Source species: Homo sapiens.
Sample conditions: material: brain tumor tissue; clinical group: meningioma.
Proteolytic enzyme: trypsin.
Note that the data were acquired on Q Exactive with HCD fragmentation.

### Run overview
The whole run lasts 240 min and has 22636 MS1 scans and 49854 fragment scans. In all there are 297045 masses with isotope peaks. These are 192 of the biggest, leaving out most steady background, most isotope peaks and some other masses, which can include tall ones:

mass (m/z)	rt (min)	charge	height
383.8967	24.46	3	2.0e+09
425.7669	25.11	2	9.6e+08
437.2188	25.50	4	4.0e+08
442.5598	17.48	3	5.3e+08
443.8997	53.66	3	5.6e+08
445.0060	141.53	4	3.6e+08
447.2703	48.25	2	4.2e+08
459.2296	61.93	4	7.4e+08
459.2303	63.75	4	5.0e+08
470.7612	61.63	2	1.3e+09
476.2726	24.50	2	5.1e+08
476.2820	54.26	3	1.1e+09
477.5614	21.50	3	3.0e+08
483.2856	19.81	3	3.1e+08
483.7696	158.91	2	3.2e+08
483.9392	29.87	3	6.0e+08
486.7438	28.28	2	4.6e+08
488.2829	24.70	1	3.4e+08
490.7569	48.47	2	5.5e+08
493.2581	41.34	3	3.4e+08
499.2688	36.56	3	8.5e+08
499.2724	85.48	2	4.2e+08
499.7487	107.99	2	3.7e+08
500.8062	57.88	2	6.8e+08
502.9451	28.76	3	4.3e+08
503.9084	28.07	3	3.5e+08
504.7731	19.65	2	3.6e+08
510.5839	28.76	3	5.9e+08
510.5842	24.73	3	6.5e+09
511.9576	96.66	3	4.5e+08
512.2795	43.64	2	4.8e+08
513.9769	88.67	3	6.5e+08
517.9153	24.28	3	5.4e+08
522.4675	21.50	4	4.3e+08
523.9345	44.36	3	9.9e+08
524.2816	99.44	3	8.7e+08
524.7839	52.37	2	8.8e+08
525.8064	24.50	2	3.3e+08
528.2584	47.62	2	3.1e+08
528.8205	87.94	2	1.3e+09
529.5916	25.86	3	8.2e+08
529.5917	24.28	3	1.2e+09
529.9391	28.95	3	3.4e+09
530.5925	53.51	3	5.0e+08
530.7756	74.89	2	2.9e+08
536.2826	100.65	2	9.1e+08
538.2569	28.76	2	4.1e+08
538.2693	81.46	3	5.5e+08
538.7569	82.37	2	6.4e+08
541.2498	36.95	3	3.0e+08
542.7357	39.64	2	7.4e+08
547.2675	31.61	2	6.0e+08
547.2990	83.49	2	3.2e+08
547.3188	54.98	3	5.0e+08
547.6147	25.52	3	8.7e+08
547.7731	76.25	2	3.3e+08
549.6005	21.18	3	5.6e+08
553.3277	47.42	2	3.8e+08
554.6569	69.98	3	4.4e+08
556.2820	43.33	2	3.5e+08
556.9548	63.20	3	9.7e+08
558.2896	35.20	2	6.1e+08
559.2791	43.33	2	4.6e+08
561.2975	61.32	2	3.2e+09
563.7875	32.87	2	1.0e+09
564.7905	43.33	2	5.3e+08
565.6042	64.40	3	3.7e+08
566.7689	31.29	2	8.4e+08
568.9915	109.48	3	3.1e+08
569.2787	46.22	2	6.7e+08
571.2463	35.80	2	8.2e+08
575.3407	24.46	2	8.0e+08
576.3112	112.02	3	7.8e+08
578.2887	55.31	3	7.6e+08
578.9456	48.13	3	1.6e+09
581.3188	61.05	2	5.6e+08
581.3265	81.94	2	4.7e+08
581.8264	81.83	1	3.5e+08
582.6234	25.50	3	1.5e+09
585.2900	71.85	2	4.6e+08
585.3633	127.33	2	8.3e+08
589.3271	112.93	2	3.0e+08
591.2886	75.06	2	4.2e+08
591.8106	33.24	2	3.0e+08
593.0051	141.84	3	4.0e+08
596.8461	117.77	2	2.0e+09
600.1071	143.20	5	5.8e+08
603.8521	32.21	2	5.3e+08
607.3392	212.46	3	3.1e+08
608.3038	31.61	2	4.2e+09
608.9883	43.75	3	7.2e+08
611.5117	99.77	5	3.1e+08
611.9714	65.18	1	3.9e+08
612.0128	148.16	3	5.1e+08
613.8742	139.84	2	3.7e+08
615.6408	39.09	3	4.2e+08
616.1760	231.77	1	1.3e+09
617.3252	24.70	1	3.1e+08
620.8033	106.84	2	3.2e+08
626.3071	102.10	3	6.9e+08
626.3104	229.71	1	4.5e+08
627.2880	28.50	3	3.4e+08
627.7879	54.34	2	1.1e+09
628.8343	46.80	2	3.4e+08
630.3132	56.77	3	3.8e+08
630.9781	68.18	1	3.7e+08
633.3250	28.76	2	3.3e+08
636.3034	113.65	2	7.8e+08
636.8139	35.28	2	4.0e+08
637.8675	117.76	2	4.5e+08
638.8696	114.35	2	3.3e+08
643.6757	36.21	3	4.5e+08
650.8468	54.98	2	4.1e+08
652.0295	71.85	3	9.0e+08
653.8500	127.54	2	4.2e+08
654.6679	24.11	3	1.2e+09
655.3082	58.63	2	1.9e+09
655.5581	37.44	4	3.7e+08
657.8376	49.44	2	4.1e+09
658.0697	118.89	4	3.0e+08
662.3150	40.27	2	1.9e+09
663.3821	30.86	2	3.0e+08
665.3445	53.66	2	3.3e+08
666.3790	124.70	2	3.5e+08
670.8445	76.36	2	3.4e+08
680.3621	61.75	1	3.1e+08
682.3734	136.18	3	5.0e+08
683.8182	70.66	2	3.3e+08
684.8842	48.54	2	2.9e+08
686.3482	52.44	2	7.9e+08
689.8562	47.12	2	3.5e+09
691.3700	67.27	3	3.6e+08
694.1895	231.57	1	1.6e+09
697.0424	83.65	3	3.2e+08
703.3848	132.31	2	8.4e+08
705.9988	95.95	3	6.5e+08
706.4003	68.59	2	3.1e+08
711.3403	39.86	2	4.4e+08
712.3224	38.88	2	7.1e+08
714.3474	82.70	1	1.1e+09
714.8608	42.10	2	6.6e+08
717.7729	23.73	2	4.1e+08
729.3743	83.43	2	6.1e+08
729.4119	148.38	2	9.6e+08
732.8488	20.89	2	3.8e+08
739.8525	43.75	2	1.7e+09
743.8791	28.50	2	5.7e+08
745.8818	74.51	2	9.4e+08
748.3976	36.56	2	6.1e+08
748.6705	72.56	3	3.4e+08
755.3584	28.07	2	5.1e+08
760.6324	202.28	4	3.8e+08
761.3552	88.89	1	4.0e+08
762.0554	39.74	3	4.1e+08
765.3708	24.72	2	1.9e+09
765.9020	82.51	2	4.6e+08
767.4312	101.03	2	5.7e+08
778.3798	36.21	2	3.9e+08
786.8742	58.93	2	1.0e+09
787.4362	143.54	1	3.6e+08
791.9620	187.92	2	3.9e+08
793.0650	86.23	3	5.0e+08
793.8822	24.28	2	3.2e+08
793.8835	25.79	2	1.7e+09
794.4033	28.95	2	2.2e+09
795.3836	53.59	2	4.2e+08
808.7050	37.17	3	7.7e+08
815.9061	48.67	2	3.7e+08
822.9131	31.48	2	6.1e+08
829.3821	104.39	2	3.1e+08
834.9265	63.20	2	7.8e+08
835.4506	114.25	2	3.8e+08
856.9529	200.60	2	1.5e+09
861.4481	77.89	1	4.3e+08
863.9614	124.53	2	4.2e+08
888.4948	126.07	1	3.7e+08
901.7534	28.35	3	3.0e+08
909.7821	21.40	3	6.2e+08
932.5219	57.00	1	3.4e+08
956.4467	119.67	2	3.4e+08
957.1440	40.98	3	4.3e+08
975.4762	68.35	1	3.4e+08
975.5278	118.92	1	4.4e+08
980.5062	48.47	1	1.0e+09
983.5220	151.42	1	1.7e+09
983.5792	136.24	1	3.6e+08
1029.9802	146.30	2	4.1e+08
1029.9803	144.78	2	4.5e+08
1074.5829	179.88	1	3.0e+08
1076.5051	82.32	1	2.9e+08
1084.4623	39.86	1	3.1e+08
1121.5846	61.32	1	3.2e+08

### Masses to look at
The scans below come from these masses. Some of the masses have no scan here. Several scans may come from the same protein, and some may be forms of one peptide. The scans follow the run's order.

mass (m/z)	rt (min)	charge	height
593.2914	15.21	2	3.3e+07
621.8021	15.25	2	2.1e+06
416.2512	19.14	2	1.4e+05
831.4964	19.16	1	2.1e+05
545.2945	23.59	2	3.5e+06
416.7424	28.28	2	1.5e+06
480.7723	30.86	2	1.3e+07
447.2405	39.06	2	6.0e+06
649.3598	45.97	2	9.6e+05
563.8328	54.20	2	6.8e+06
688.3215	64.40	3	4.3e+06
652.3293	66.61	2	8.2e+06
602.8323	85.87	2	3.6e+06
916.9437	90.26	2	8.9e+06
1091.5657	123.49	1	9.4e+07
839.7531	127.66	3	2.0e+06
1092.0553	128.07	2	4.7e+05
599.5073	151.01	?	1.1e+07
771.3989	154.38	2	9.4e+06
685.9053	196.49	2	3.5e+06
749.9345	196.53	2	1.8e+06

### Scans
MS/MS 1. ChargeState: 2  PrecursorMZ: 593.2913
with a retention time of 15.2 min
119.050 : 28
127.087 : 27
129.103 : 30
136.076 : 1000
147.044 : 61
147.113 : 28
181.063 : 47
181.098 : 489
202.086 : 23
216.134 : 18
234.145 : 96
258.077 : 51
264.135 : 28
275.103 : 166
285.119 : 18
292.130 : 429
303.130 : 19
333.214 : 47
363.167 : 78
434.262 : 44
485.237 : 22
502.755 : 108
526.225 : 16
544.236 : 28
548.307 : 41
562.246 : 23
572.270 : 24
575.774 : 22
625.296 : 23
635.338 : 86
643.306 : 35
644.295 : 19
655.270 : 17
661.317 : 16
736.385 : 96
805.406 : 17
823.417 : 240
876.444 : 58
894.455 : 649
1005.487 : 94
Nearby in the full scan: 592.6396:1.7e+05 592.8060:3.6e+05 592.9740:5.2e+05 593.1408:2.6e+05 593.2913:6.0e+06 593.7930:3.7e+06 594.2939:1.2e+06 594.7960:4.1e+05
Call: YQASTSNTVSK - 99%
Labelled peaks: y_1 = 147.113, y_2 = 234.145, y_3 = 333.214, y_4 = 434.262, y_5 = 548.307, y_6 = 635.338, y_7 = 736.385, y_8 = 823.417, y_9 = 894.455, b_2 = 292.130, b_3 = 363.167, y_1-H2O = 129.103, y_2-H2O = 216.134, y_8-H2O = 805.406, y_9-H2O = 876.444, y_10-NH3 = 1005.487, y_10-H2O++ = 502.755, b_2-NH3 = 275.103, a_2 = 264.135, internal TSN-H2O = 285.119, internal TSN = 303.130, immonium Y = 136.076

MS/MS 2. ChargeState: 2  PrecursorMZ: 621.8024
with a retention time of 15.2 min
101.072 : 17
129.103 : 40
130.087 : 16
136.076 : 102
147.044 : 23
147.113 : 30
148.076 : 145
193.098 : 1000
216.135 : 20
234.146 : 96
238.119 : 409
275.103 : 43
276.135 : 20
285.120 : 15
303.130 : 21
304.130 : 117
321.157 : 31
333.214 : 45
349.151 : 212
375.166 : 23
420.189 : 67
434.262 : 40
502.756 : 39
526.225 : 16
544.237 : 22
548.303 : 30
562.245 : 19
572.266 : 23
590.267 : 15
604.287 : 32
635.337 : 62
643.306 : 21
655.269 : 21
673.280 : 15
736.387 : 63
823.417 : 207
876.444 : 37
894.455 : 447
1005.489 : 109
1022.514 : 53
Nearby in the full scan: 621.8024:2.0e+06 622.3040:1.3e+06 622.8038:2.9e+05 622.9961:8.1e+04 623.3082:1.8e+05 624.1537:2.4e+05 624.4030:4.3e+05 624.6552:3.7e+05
Relative to scan 1, this peptide measures about 57.02 Da heavier. Recurring here: scan 1's y_2, y_3, y_4, y_5, y_6, y_7, y_8 and y_9. Shifted by that mass: scan 1's b_2 to 349.151, b_3 to 420.189.
Call: [+57.0215]-YQASTSNTVSK - 85%; alternatively anything else - 15%
Labelled peaks: y_1 = 147.113, y_2 = 234.146, y_3 = 333.214, y_4 = 434.262, y_5 = 548.303, y_6 = 635.337, y_7 = 736.387, y_8 = 823.417, y_9 = 894.455, y_10 = 1022.514, b_2 = 349.151, b_3 = 420.189, y_1-H2O = 129.103, y_1-NH3 = 130.087, y_2-H2O = 216.135, y_9-H2O = 876.444, y_10-NH3 = 1005.489, y_10-H2O++ = 502.756, a_1 = 193.098, a_2 = 321.157, internal TSN-H2O = 285.120, internal TSN = 303.130, immonium Q = 101.072, immonium Y = 136.076

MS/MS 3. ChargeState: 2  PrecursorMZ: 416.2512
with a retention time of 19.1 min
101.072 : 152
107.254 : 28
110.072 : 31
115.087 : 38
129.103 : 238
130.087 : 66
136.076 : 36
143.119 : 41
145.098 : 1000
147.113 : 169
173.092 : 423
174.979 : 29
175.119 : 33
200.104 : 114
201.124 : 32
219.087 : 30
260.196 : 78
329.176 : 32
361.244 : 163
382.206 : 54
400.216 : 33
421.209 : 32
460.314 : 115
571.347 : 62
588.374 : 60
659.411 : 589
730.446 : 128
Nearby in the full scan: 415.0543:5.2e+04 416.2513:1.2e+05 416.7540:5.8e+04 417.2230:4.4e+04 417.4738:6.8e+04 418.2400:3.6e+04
Call: TAAQVTLK - 99%
Labelled peaks: y_1 = 147.113, y_2 = 260.196, y_3 = 361.244, y_4 = 460.314, y_5 = 588.374, y_6 = 659.411, y_7 = 730.446, b_2 = 173.092, y_1-H2O = 129.103, y_1-NH3 = 130.087, y_5-NH3 = 571.347, a_2 = 145.098, internal AQ = 200.104, internal VT = 201.124, immonium Q = 101.072

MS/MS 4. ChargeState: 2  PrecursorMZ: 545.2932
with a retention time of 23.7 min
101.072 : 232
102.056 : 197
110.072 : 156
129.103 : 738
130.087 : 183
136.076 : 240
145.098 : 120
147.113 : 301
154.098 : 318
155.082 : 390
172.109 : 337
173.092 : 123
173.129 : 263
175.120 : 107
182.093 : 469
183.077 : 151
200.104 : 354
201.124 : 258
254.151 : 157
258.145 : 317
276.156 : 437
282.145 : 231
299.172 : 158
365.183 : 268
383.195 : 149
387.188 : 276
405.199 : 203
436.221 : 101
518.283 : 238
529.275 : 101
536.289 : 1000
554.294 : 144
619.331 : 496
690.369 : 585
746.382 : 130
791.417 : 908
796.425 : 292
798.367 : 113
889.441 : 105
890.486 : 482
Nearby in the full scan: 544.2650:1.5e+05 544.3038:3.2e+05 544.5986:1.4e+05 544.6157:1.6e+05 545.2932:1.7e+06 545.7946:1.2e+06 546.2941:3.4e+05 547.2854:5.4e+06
Call: QAVTATLEEK - 99%
Labelled peaks: y_1 = 147.113, y_2 = 276.156, y_3 = 405.199, y_4 = 518.283, y_5 = 619.331, y_6 = 690.369, y_7 = 791.417, y_8 = 890.486, b_2 = 200.104, b_3 = 299.172, y_1-H2O = 129.103, y_1-NH3 = 130.087, y_2-H2O = 258.145, y_3-H2O = 387.188, b_2-H2O = 182.093, b_2-NH3 = 183.077, b_3-NH3 = 282.145, b_4-NH3 = 383.195, b_6-H2O = 554.294, b_8-H2O = 796.425, a_1 = 101.072, a_2 = 172.109, p-H2O++ = 536.289, internal TA-CO = 145.098, internal TA-H2O = 155.082, internal TA = 173.092, internal VT-CO = 173.129, internal VT = 201.124, immonium E = 102.056

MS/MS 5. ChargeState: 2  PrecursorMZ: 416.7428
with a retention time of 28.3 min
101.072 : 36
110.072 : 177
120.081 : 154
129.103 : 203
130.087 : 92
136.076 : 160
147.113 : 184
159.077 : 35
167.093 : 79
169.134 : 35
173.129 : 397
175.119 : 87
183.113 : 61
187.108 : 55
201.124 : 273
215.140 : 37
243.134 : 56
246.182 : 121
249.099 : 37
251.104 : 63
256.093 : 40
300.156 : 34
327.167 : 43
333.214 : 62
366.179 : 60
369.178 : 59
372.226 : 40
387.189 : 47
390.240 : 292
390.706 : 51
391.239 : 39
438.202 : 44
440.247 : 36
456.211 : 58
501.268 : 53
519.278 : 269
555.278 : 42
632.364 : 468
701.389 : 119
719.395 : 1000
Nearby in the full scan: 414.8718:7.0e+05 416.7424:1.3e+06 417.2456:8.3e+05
Call: ISLEGSVK - 99%
Labelled peaks: y_1 = 147.113, y_2 = 246.182, y_3 = 333.214, y_4 = 390.240, y_5 = 519.278, y_6 = 632.364, y_7 = 719.395, b_2 = 201.124, y_1-H2O = 129.103, y_1-NH3 = 130.087, y_4-H2O = 372.226, y_4-NH3++ = 187.108, y_5-H2O = 501.268, y_7-H2O = 701.389, b_2-H2O = 183.113, a_2 = 173.129, internal LE-CO = 215.140, internal LE = 243.134, internal LEG = 300.156, internal SLEG = 387.189

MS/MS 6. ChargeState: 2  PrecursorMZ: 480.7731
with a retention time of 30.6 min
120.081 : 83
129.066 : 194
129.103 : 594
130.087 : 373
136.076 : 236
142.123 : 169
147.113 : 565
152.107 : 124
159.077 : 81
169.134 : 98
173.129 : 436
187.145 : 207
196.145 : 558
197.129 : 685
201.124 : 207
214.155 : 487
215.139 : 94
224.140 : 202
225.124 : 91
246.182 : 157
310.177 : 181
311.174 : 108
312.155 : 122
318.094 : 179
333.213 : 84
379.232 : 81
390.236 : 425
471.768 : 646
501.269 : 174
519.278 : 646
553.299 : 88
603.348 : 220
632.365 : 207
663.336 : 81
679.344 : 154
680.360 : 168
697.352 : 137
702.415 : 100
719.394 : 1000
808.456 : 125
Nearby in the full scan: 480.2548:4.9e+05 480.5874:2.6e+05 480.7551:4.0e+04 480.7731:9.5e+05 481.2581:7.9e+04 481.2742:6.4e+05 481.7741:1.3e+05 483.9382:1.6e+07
Relative to scan 5, this peptide measures about 128.06 Da heavier. The peaks in common include that scan's y_1, y_2, y_3, y_4, y_5, y_6 and y_7.
Call: QISLEGSVK - 99%
Labelled peaks: y_1 = 147.113, y_2 = 246.182, y_3 = 333.213, y_4 = 390.236, y_5 = 519.278, y_6 = 632.365, y_7 = 719.394, y_1-H2O = 129.103, y_1-NH3 = 130.087, y_5-H2O = 501.269, b_2-H2O = 224.140, b_2-NH3 = 225.124, b_3-H2O = 311.174, b_3-NH3 = 312.155, b_5-H2O = 553.299, b_7-H2O = 697.352, a_2 = 214.155, p-H2O++ = 471.768, internal IS-CO = 173.129, internal IS = 201.124

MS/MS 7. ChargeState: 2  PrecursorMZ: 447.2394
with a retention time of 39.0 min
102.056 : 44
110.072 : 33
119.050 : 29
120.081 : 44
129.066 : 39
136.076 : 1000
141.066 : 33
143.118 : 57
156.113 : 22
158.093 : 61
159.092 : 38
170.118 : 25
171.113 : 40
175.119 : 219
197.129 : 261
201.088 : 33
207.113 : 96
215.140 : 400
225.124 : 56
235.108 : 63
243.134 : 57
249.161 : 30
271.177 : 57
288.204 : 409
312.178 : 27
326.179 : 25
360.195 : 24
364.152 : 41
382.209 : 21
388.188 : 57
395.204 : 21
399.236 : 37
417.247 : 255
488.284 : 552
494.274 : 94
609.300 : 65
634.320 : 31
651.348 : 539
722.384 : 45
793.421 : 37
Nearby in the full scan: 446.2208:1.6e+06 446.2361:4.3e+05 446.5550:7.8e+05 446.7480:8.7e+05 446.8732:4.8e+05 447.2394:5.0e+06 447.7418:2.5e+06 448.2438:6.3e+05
Call: ELYAELR - 98%
Labelled peaks: y_1 = 175.119, y_2 = 288.204, y_3 = 417.247, y_4 = 488.284, y_5 = 651.348, y_5++ = 326.179, b_2 = 243.134, y_1-NH3 = 158.093, y_2-NH3 = 271.177, y_3-H2O = 399.236, y_5-NH3 = 634.320, b_2-H2O = 225.124, b_3-H2O = 388.188, a_1 = 102.056, a_2 = 215.140, internal AE = 201.088, internal YA-CO = 207.113, internal YA = 235.108, internal YAE = 364.152, immonium Y = 136.076

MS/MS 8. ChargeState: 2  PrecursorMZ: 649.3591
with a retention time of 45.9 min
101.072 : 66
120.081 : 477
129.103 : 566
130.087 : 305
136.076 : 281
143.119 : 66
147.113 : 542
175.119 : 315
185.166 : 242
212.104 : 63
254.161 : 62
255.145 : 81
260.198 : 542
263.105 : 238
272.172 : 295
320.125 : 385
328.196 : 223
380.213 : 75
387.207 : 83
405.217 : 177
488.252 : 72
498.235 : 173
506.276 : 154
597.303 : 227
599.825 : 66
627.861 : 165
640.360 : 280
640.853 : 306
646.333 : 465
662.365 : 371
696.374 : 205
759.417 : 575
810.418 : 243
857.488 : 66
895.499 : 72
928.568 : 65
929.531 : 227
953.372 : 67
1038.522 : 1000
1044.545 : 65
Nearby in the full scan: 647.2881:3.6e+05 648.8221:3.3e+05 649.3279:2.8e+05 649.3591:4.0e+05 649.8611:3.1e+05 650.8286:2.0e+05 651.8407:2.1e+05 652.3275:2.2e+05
Call: RPEDVVNLDLK - 99%
Labelled peaks: y_1 = 147.113, y_2 = 260.198, y_9 = 1044.545, b_2 = 254.161, b_4 = 498.235, b_5 = 597.303, b_6 = 696.374, b_7 = 810.418, b_9 = 1038.522, y_1-H2O = 129.103, y_1-NH3 = 130.087, p-H2O++ = 640.360, p-NH3++ = 640.853

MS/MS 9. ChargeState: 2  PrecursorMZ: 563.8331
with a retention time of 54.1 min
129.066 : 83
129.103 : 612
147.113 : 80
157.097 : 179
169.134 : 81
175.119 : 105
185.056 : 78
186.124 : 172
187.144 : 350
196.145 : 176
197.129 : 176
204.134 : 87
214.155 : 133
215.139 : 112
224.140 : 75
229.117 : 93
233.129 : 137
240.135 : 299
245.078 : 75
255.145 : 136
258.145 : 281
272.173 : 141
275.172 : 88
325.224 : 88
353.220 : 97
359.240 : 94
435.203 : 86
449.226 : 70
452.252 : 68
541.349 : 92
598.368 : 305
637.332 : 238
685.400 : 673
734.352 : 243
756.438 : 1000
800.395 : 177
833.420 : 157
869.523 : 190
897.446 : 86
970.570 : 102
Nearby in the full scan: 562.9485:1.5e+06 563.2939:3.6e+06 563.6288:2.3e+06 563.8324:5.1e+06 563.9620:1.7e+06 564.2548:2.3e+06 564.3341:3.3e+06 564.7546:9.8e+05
Call: GVTIASGGVLPR - 99%
Labelled peaks: y_1 = 175.119, y_2 = 272.173, y_5 = 541.349, y_6 = 598.368, y_7 = 685.400, y_8 = 756.438, y_9 = 869.523, y_10 = 970.570, b_2 = 157.097, b_3 = 258.145, y_2-NH3 = 255.145, b_3-H2O = 240.135, b_4-H2O = 353.220, a_2 = 129.103, internal TI-CO = 187.144, internal TI-H2O = 197.129, internal TI = 215.139

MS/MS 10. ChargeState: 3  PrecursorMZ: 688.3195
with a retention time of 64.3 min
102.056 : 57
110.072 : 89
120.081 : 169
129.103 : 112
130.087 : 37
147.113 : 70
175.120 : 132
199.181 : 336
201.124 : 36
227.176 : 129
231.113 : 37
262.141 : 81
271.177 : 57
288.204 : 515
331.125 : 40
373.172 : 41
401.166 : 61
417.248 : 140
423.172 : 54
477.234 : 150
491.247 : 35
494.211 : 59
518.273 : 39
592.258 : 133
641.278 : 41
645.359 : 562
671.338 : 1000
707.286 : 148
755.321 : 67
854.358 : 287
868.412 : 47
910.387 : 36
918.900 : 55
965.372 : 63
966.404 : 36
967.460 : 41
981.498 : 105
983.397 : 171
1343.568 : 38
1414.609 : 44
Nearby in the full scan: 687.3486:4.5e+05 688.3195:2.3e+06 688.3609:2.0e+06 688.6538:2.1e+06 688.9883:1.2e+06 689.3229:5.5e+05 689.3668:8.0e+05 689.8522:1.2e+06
Call: ILNNGHAFNVEFDDSQDK - 99%
Labelled peaks: y_1 = 147.113, y_2 = 262.141, y_4 = 477.234, y_5 = 592.258, y_6 = 707.286, y_7 = 854.358, y_8 = 983.397, y_11 = 1343.568, y_12 = 1414.609, y_16++ = 918.900, b_2 = 227.176, b_9 = 981.498, b_9++ = 491.247, y_1-H2O = 129.103, y_1-NH3 = 130.087, y_3-NH3 = 373.172, y_8-H2O = 965.372, y_16-NH3++ = 910.387, a_2 = 199.181, internal DSQ = 331.125, internal NNGH = 423.172, immonium E = 102.056, immonium H = 110.072, immonium F = 120.081

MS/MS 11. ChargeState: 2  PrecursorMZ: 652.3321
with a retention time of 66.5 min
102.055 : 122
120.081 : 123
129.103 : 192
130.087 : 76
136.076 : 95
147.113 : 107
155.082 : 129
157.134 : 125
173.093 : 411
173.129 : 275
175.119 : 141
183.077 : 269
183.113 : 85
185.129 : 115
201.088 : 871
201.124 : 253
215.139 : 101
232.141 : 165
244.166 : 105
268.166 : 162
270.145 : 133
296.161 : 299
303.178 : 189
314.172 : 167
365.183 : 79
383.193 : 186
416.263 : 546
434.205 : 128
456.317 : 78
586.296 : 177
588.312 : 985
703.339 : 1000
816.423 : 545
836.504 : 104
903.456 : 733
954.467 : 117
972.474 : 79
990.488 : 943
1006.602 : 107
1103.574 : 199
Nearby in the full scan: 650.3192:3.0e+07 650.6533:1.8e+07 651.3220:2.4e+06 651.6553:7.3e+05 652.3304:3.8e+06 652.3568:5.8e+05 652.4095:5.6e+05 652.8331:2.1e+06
Call: EALSSLDGDLAGR - 99%
Labelled peaks: y_1 = 175.119, y_2 = 232.141, y_3 = 303.178, y_4 = 416.263, y_6 = 588.312, y_7 = 703.339, y_8 = 816.423, y_9 = 903.456, y_10 = 990.488, y_11 = 1103.574, b_2 = 201.088, b_3 = 314.172, y_10-H2O = 972.474, b_2-H2O = 183.077, b_3-H2O = 296.161, b_4-H2O = 383.193, a_1 = 102.055, a_2 = 173.093, internal AL-CO = 157.134, internal LS-CO = 173.129, internal LS-H2O = 183.113, internal AL = 185.129, internal LS = 201.124

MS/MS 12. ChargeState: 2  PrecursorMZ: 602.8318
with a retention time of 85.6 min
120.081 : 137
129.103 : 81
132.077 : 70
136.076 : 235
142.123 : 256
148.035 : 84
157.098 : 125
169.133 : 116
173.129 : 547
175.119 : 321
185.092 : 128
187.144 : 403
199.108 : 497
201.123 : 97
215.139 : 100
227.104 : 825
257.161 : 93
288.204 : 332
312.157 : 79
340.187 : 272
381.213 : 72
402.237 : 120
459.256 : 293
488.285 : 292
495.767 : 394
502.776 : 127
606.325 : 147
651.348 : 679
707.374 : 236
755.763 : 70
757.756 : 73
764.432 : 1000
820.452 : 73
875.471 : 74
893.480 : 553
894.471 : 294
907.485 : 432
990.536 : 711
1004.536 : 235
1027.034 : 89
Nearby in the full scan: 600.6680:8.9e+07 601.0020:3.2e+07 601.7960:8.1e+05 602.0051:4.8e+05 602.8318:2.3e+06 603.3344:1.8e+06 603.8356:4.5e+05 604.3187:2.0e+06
Compared with scan 7, this peptide measures about 311.18 Da heavier. Recurring here: that scan's y_1, y_2, y_4 and y_5.
Call: LTPELYAELR - 99%
Labelled peaks: y_1 = 175.119, y_2 = 288.204, y_4 = 488.285, y_5 = 651.348, y_6 = 764.432, y_7 = 893.480, y_8 = 990.536, y_8++ = 495.767, b_2 = 215.139, y_7-H2O = 875.471, a_2 = 187.144, internal TP = 199.108, internal PE = 227.104, internal PEL = 340.187, immonium Y = 136.076

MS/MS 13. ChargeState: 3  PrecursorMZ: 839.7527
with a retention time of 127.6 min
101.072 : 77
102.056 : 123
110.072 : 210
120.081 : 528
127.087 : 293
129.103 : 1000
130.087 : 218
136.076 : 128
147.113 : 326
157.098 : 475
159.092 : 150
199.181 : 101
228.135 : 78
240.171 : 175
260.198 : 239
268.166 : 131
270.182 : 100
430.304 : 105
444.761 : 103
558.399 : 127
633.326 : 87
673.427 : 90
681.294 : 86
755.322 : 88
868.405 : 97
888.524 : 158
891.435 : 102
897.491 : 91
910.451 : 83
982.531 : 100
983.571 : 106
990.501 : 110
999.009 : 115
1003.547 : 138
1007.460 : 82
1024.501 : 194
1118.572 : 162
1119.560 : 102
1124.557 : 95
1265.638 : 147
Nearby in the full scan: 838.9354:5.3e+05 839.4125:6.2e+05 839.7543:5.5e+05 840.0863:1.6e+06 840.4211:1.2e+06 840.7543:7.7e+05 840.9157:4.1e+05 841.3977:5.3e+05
Call: [+43.0058]-ILNNGHAFNVEFDDSQDKAVLK - 90%
Labelled peaks: y_1 = 147.113, y_2 = 260.198, y_4 = 430.304, y_5 = 558.399, y_6 = 673.427, y_8 = 888.524, y_8++ = 444.761, y_9 = 1003.547, y_10 = 1118.572, y_11 = 1265.638, y_11++ = 633.326, b_1 = 157.098, b_2 = 270.182, b_8 = 910.451, b_9 = 1024.501, y_1-NH3 = 130.087, a_1 = 129.103, internal LN = 228.135, immonium Q = 101.072, immonium E = 102.056, immonium H = 110.072, immonium F = 120.081

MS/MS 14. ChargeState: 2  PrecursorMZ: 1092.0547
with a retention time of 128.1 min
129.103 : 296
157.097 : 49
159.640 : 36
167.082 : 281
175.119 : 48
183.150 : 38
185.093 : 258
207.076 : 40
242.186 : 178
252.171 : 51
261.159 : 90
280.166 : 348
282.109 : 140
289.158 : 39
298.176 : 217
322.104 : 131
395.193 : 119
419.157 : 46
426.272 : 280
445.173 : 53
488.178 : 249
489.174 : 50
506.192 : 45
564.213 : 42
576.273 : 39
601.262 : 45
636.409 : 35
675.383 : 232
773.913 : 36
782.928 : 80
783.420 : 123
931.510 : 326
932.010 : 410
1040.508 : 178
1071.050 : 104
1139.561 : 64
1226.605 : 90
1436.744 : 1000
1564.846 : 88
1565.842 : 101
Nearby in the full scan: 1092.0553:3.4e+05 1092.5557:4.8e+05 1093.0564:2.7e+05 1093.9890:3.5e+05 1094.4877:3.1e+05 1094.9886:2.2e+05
Call: [+43.0058]-YDPSLKPLSVSYDQATSLR - 90%
Labelled peaks: y_1 = 175.119, y_6 = 675.383, y_9 = 1040.508, y_10 = 1139.561, y_11 = 1226.605, y_13 = 1436.744, y_14 = 1564.846, y_14++ = 782.928, y_17++ = 931.510, b_1 = 207.076, b_2 = 322.104, b_3 = 419.157, b_4 = 506.192, y_14-H2O++ = 773.913, b_4-H2O = 488.178, b_5-H2O = 601.262, internal PS-CO = 157.097, internal PS-H2O = 167.082, internal PS = 185.093, internal LK = 242.186, internal PSL-H2O = 280.166, internal PSL = 298.176, internal PSLK = 426.272, internal PSLKPL = 636.409, y_17++ M+1 = 932.010, y_14 M+1 = 1565.842

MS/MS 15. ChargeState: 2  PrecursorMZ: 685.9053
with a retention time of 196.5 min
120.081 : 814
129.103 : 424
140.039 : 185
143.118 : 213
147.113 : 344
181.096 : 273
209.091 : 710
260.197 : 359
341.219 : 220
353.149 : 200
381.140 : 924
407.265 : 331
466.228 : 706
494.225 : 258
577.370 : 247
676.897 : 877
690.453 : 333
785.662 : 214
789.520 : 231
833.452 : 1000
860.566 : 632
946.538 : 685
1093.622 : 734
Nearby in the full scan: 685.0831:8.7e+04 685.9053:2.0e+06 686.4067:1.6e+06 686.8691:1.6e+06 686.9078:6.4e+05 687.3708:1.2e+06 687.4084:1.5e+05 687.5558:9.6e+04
Call: QPDGLAVLGIFLK - 99%
Labelled peaks: y_1 = 147.113, y_2 = 260.197, y_3 = 407.265, y_5 = 577.370, y_6 = 690.453, y_7 = 789.520, y_8 = 860.566, y_1-H2O = 129.103, b_2-NH3 = 209.091, b_4-NH3 = 381.140, b_5-NH3 = 494.225, b_9-H2O = 833.452, b_10-H2O = 946.538, p-H2O++ = 676.897, internal GLAV = 341.219, immonium F = 120.081

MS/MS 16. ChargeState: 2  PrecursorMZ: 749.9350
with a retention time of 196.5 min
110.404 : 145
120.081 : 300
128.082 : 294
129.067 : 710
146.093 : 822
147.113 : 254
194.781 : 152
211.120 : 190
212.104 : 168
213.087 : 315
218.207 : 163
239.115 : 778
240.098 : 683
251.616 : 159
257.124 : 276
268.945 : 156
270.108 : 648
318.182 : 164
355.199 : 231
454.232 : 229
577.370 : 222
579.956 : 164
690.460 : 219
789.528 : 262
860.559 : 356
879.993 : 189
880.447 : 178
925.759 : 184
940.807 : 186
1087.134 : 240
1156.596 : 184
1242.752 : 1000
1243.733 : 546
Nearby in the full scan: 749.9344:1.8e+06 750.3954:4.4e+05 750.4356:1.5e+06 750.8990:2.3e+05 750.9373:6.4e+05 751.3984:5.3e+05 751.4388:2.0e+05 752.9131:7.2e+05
Compared with scan 15, this peptide measures about 128.06 Da heavier. Shared peaks include scan 15's y_1, y_5, y_6, y_7 and y_8.
Call: QQPDGLAVLGIFLK - 90%
Labelled peaks: y_1 = 147.113, y_5 = 577.370, y_6 = 690.460, y_7 = 789.528, y_8 = 860.559, y_12 = 1242.752, b_2 = 257.124, b_2-H2O = 239.115, b_2-NH3 = 240.098, internal PD = 213.087, internal PDG = 270.108, internal GIF = 318.182, internal PDGLA = 454.232, immonium F = 120.081

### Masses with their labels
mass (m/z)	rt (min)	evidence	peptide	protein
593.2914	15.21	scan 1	YQASTSNTVSK	CAVIN2
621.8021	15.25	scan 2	[+57.0215]-YQASTSNTVSK	CAVIN2
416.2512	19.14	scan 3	TAAQVTLK	MACROH2A2
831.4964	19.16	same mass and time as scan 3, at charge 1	TAAQVTLK	MACROH2A2
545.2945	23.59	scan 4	QAVTATLEEK	RPL13A (or a close relative)
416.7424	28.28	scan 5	ISLEGSVK	CAVIN2
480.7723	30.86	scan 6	QISLEGSVK	CAVIN2
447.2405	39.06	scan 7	ELYAELR	CKB (or a close relative)
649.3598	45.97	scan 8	RPEDVVNLDLK	PARVB
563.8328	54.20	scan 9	GVTIASGGVLPR	MACROH2A2
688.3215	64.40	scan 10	ILNNGHAFNVEFDDSQDK	CA2
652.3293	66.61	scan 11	EALSSLDGDLAGR	CKB
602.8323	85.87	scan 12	LTPELYAELR	CKB
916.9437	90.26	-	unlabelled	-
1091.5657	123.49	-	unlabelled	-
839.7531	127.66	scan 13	[+43.0058]-ILNNGHAFNVEFDDSQDKAVLK	CA2
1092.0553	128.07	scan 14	[+43.0058]-YDPSLKPLSVSYDQATSLR	CA2
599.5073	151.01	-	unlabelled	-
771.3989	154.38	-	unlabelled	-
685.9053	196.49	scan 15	QPDGLAVLGIFLK	CA2
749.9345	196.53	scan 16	QQPDGLAVLGIFLK	CA2

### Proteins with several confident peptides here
- Scans 1, 2, 5 and 6: 3 peptides of Caveolae-associated protein 2 (CAVIN2, O95810). These scans cover residues 83-91 and 103-113 of its 425 residues.
- Scans 3 and 9: 2 peptides of Core histone macro-H2A.2 (MACROH2A2, Q9P0M6). These scans cover residues 97-108 and 325-332 of its 372 residues.
- Scans 7, 11 and 12: 3 peptides of Creatine kinase B-type (CKB, P12277). These scans cover residues 34-43 and 160-172 of its 381 residues. 1 of the peptides could also come from a close relative.
- Scans 10, 13, 14, 15 and 16: 5 peptides of Carbonic anhydrase 2 (CA2, P00918). These scans cover residues 40-80 and 135-148 of its 260 residues.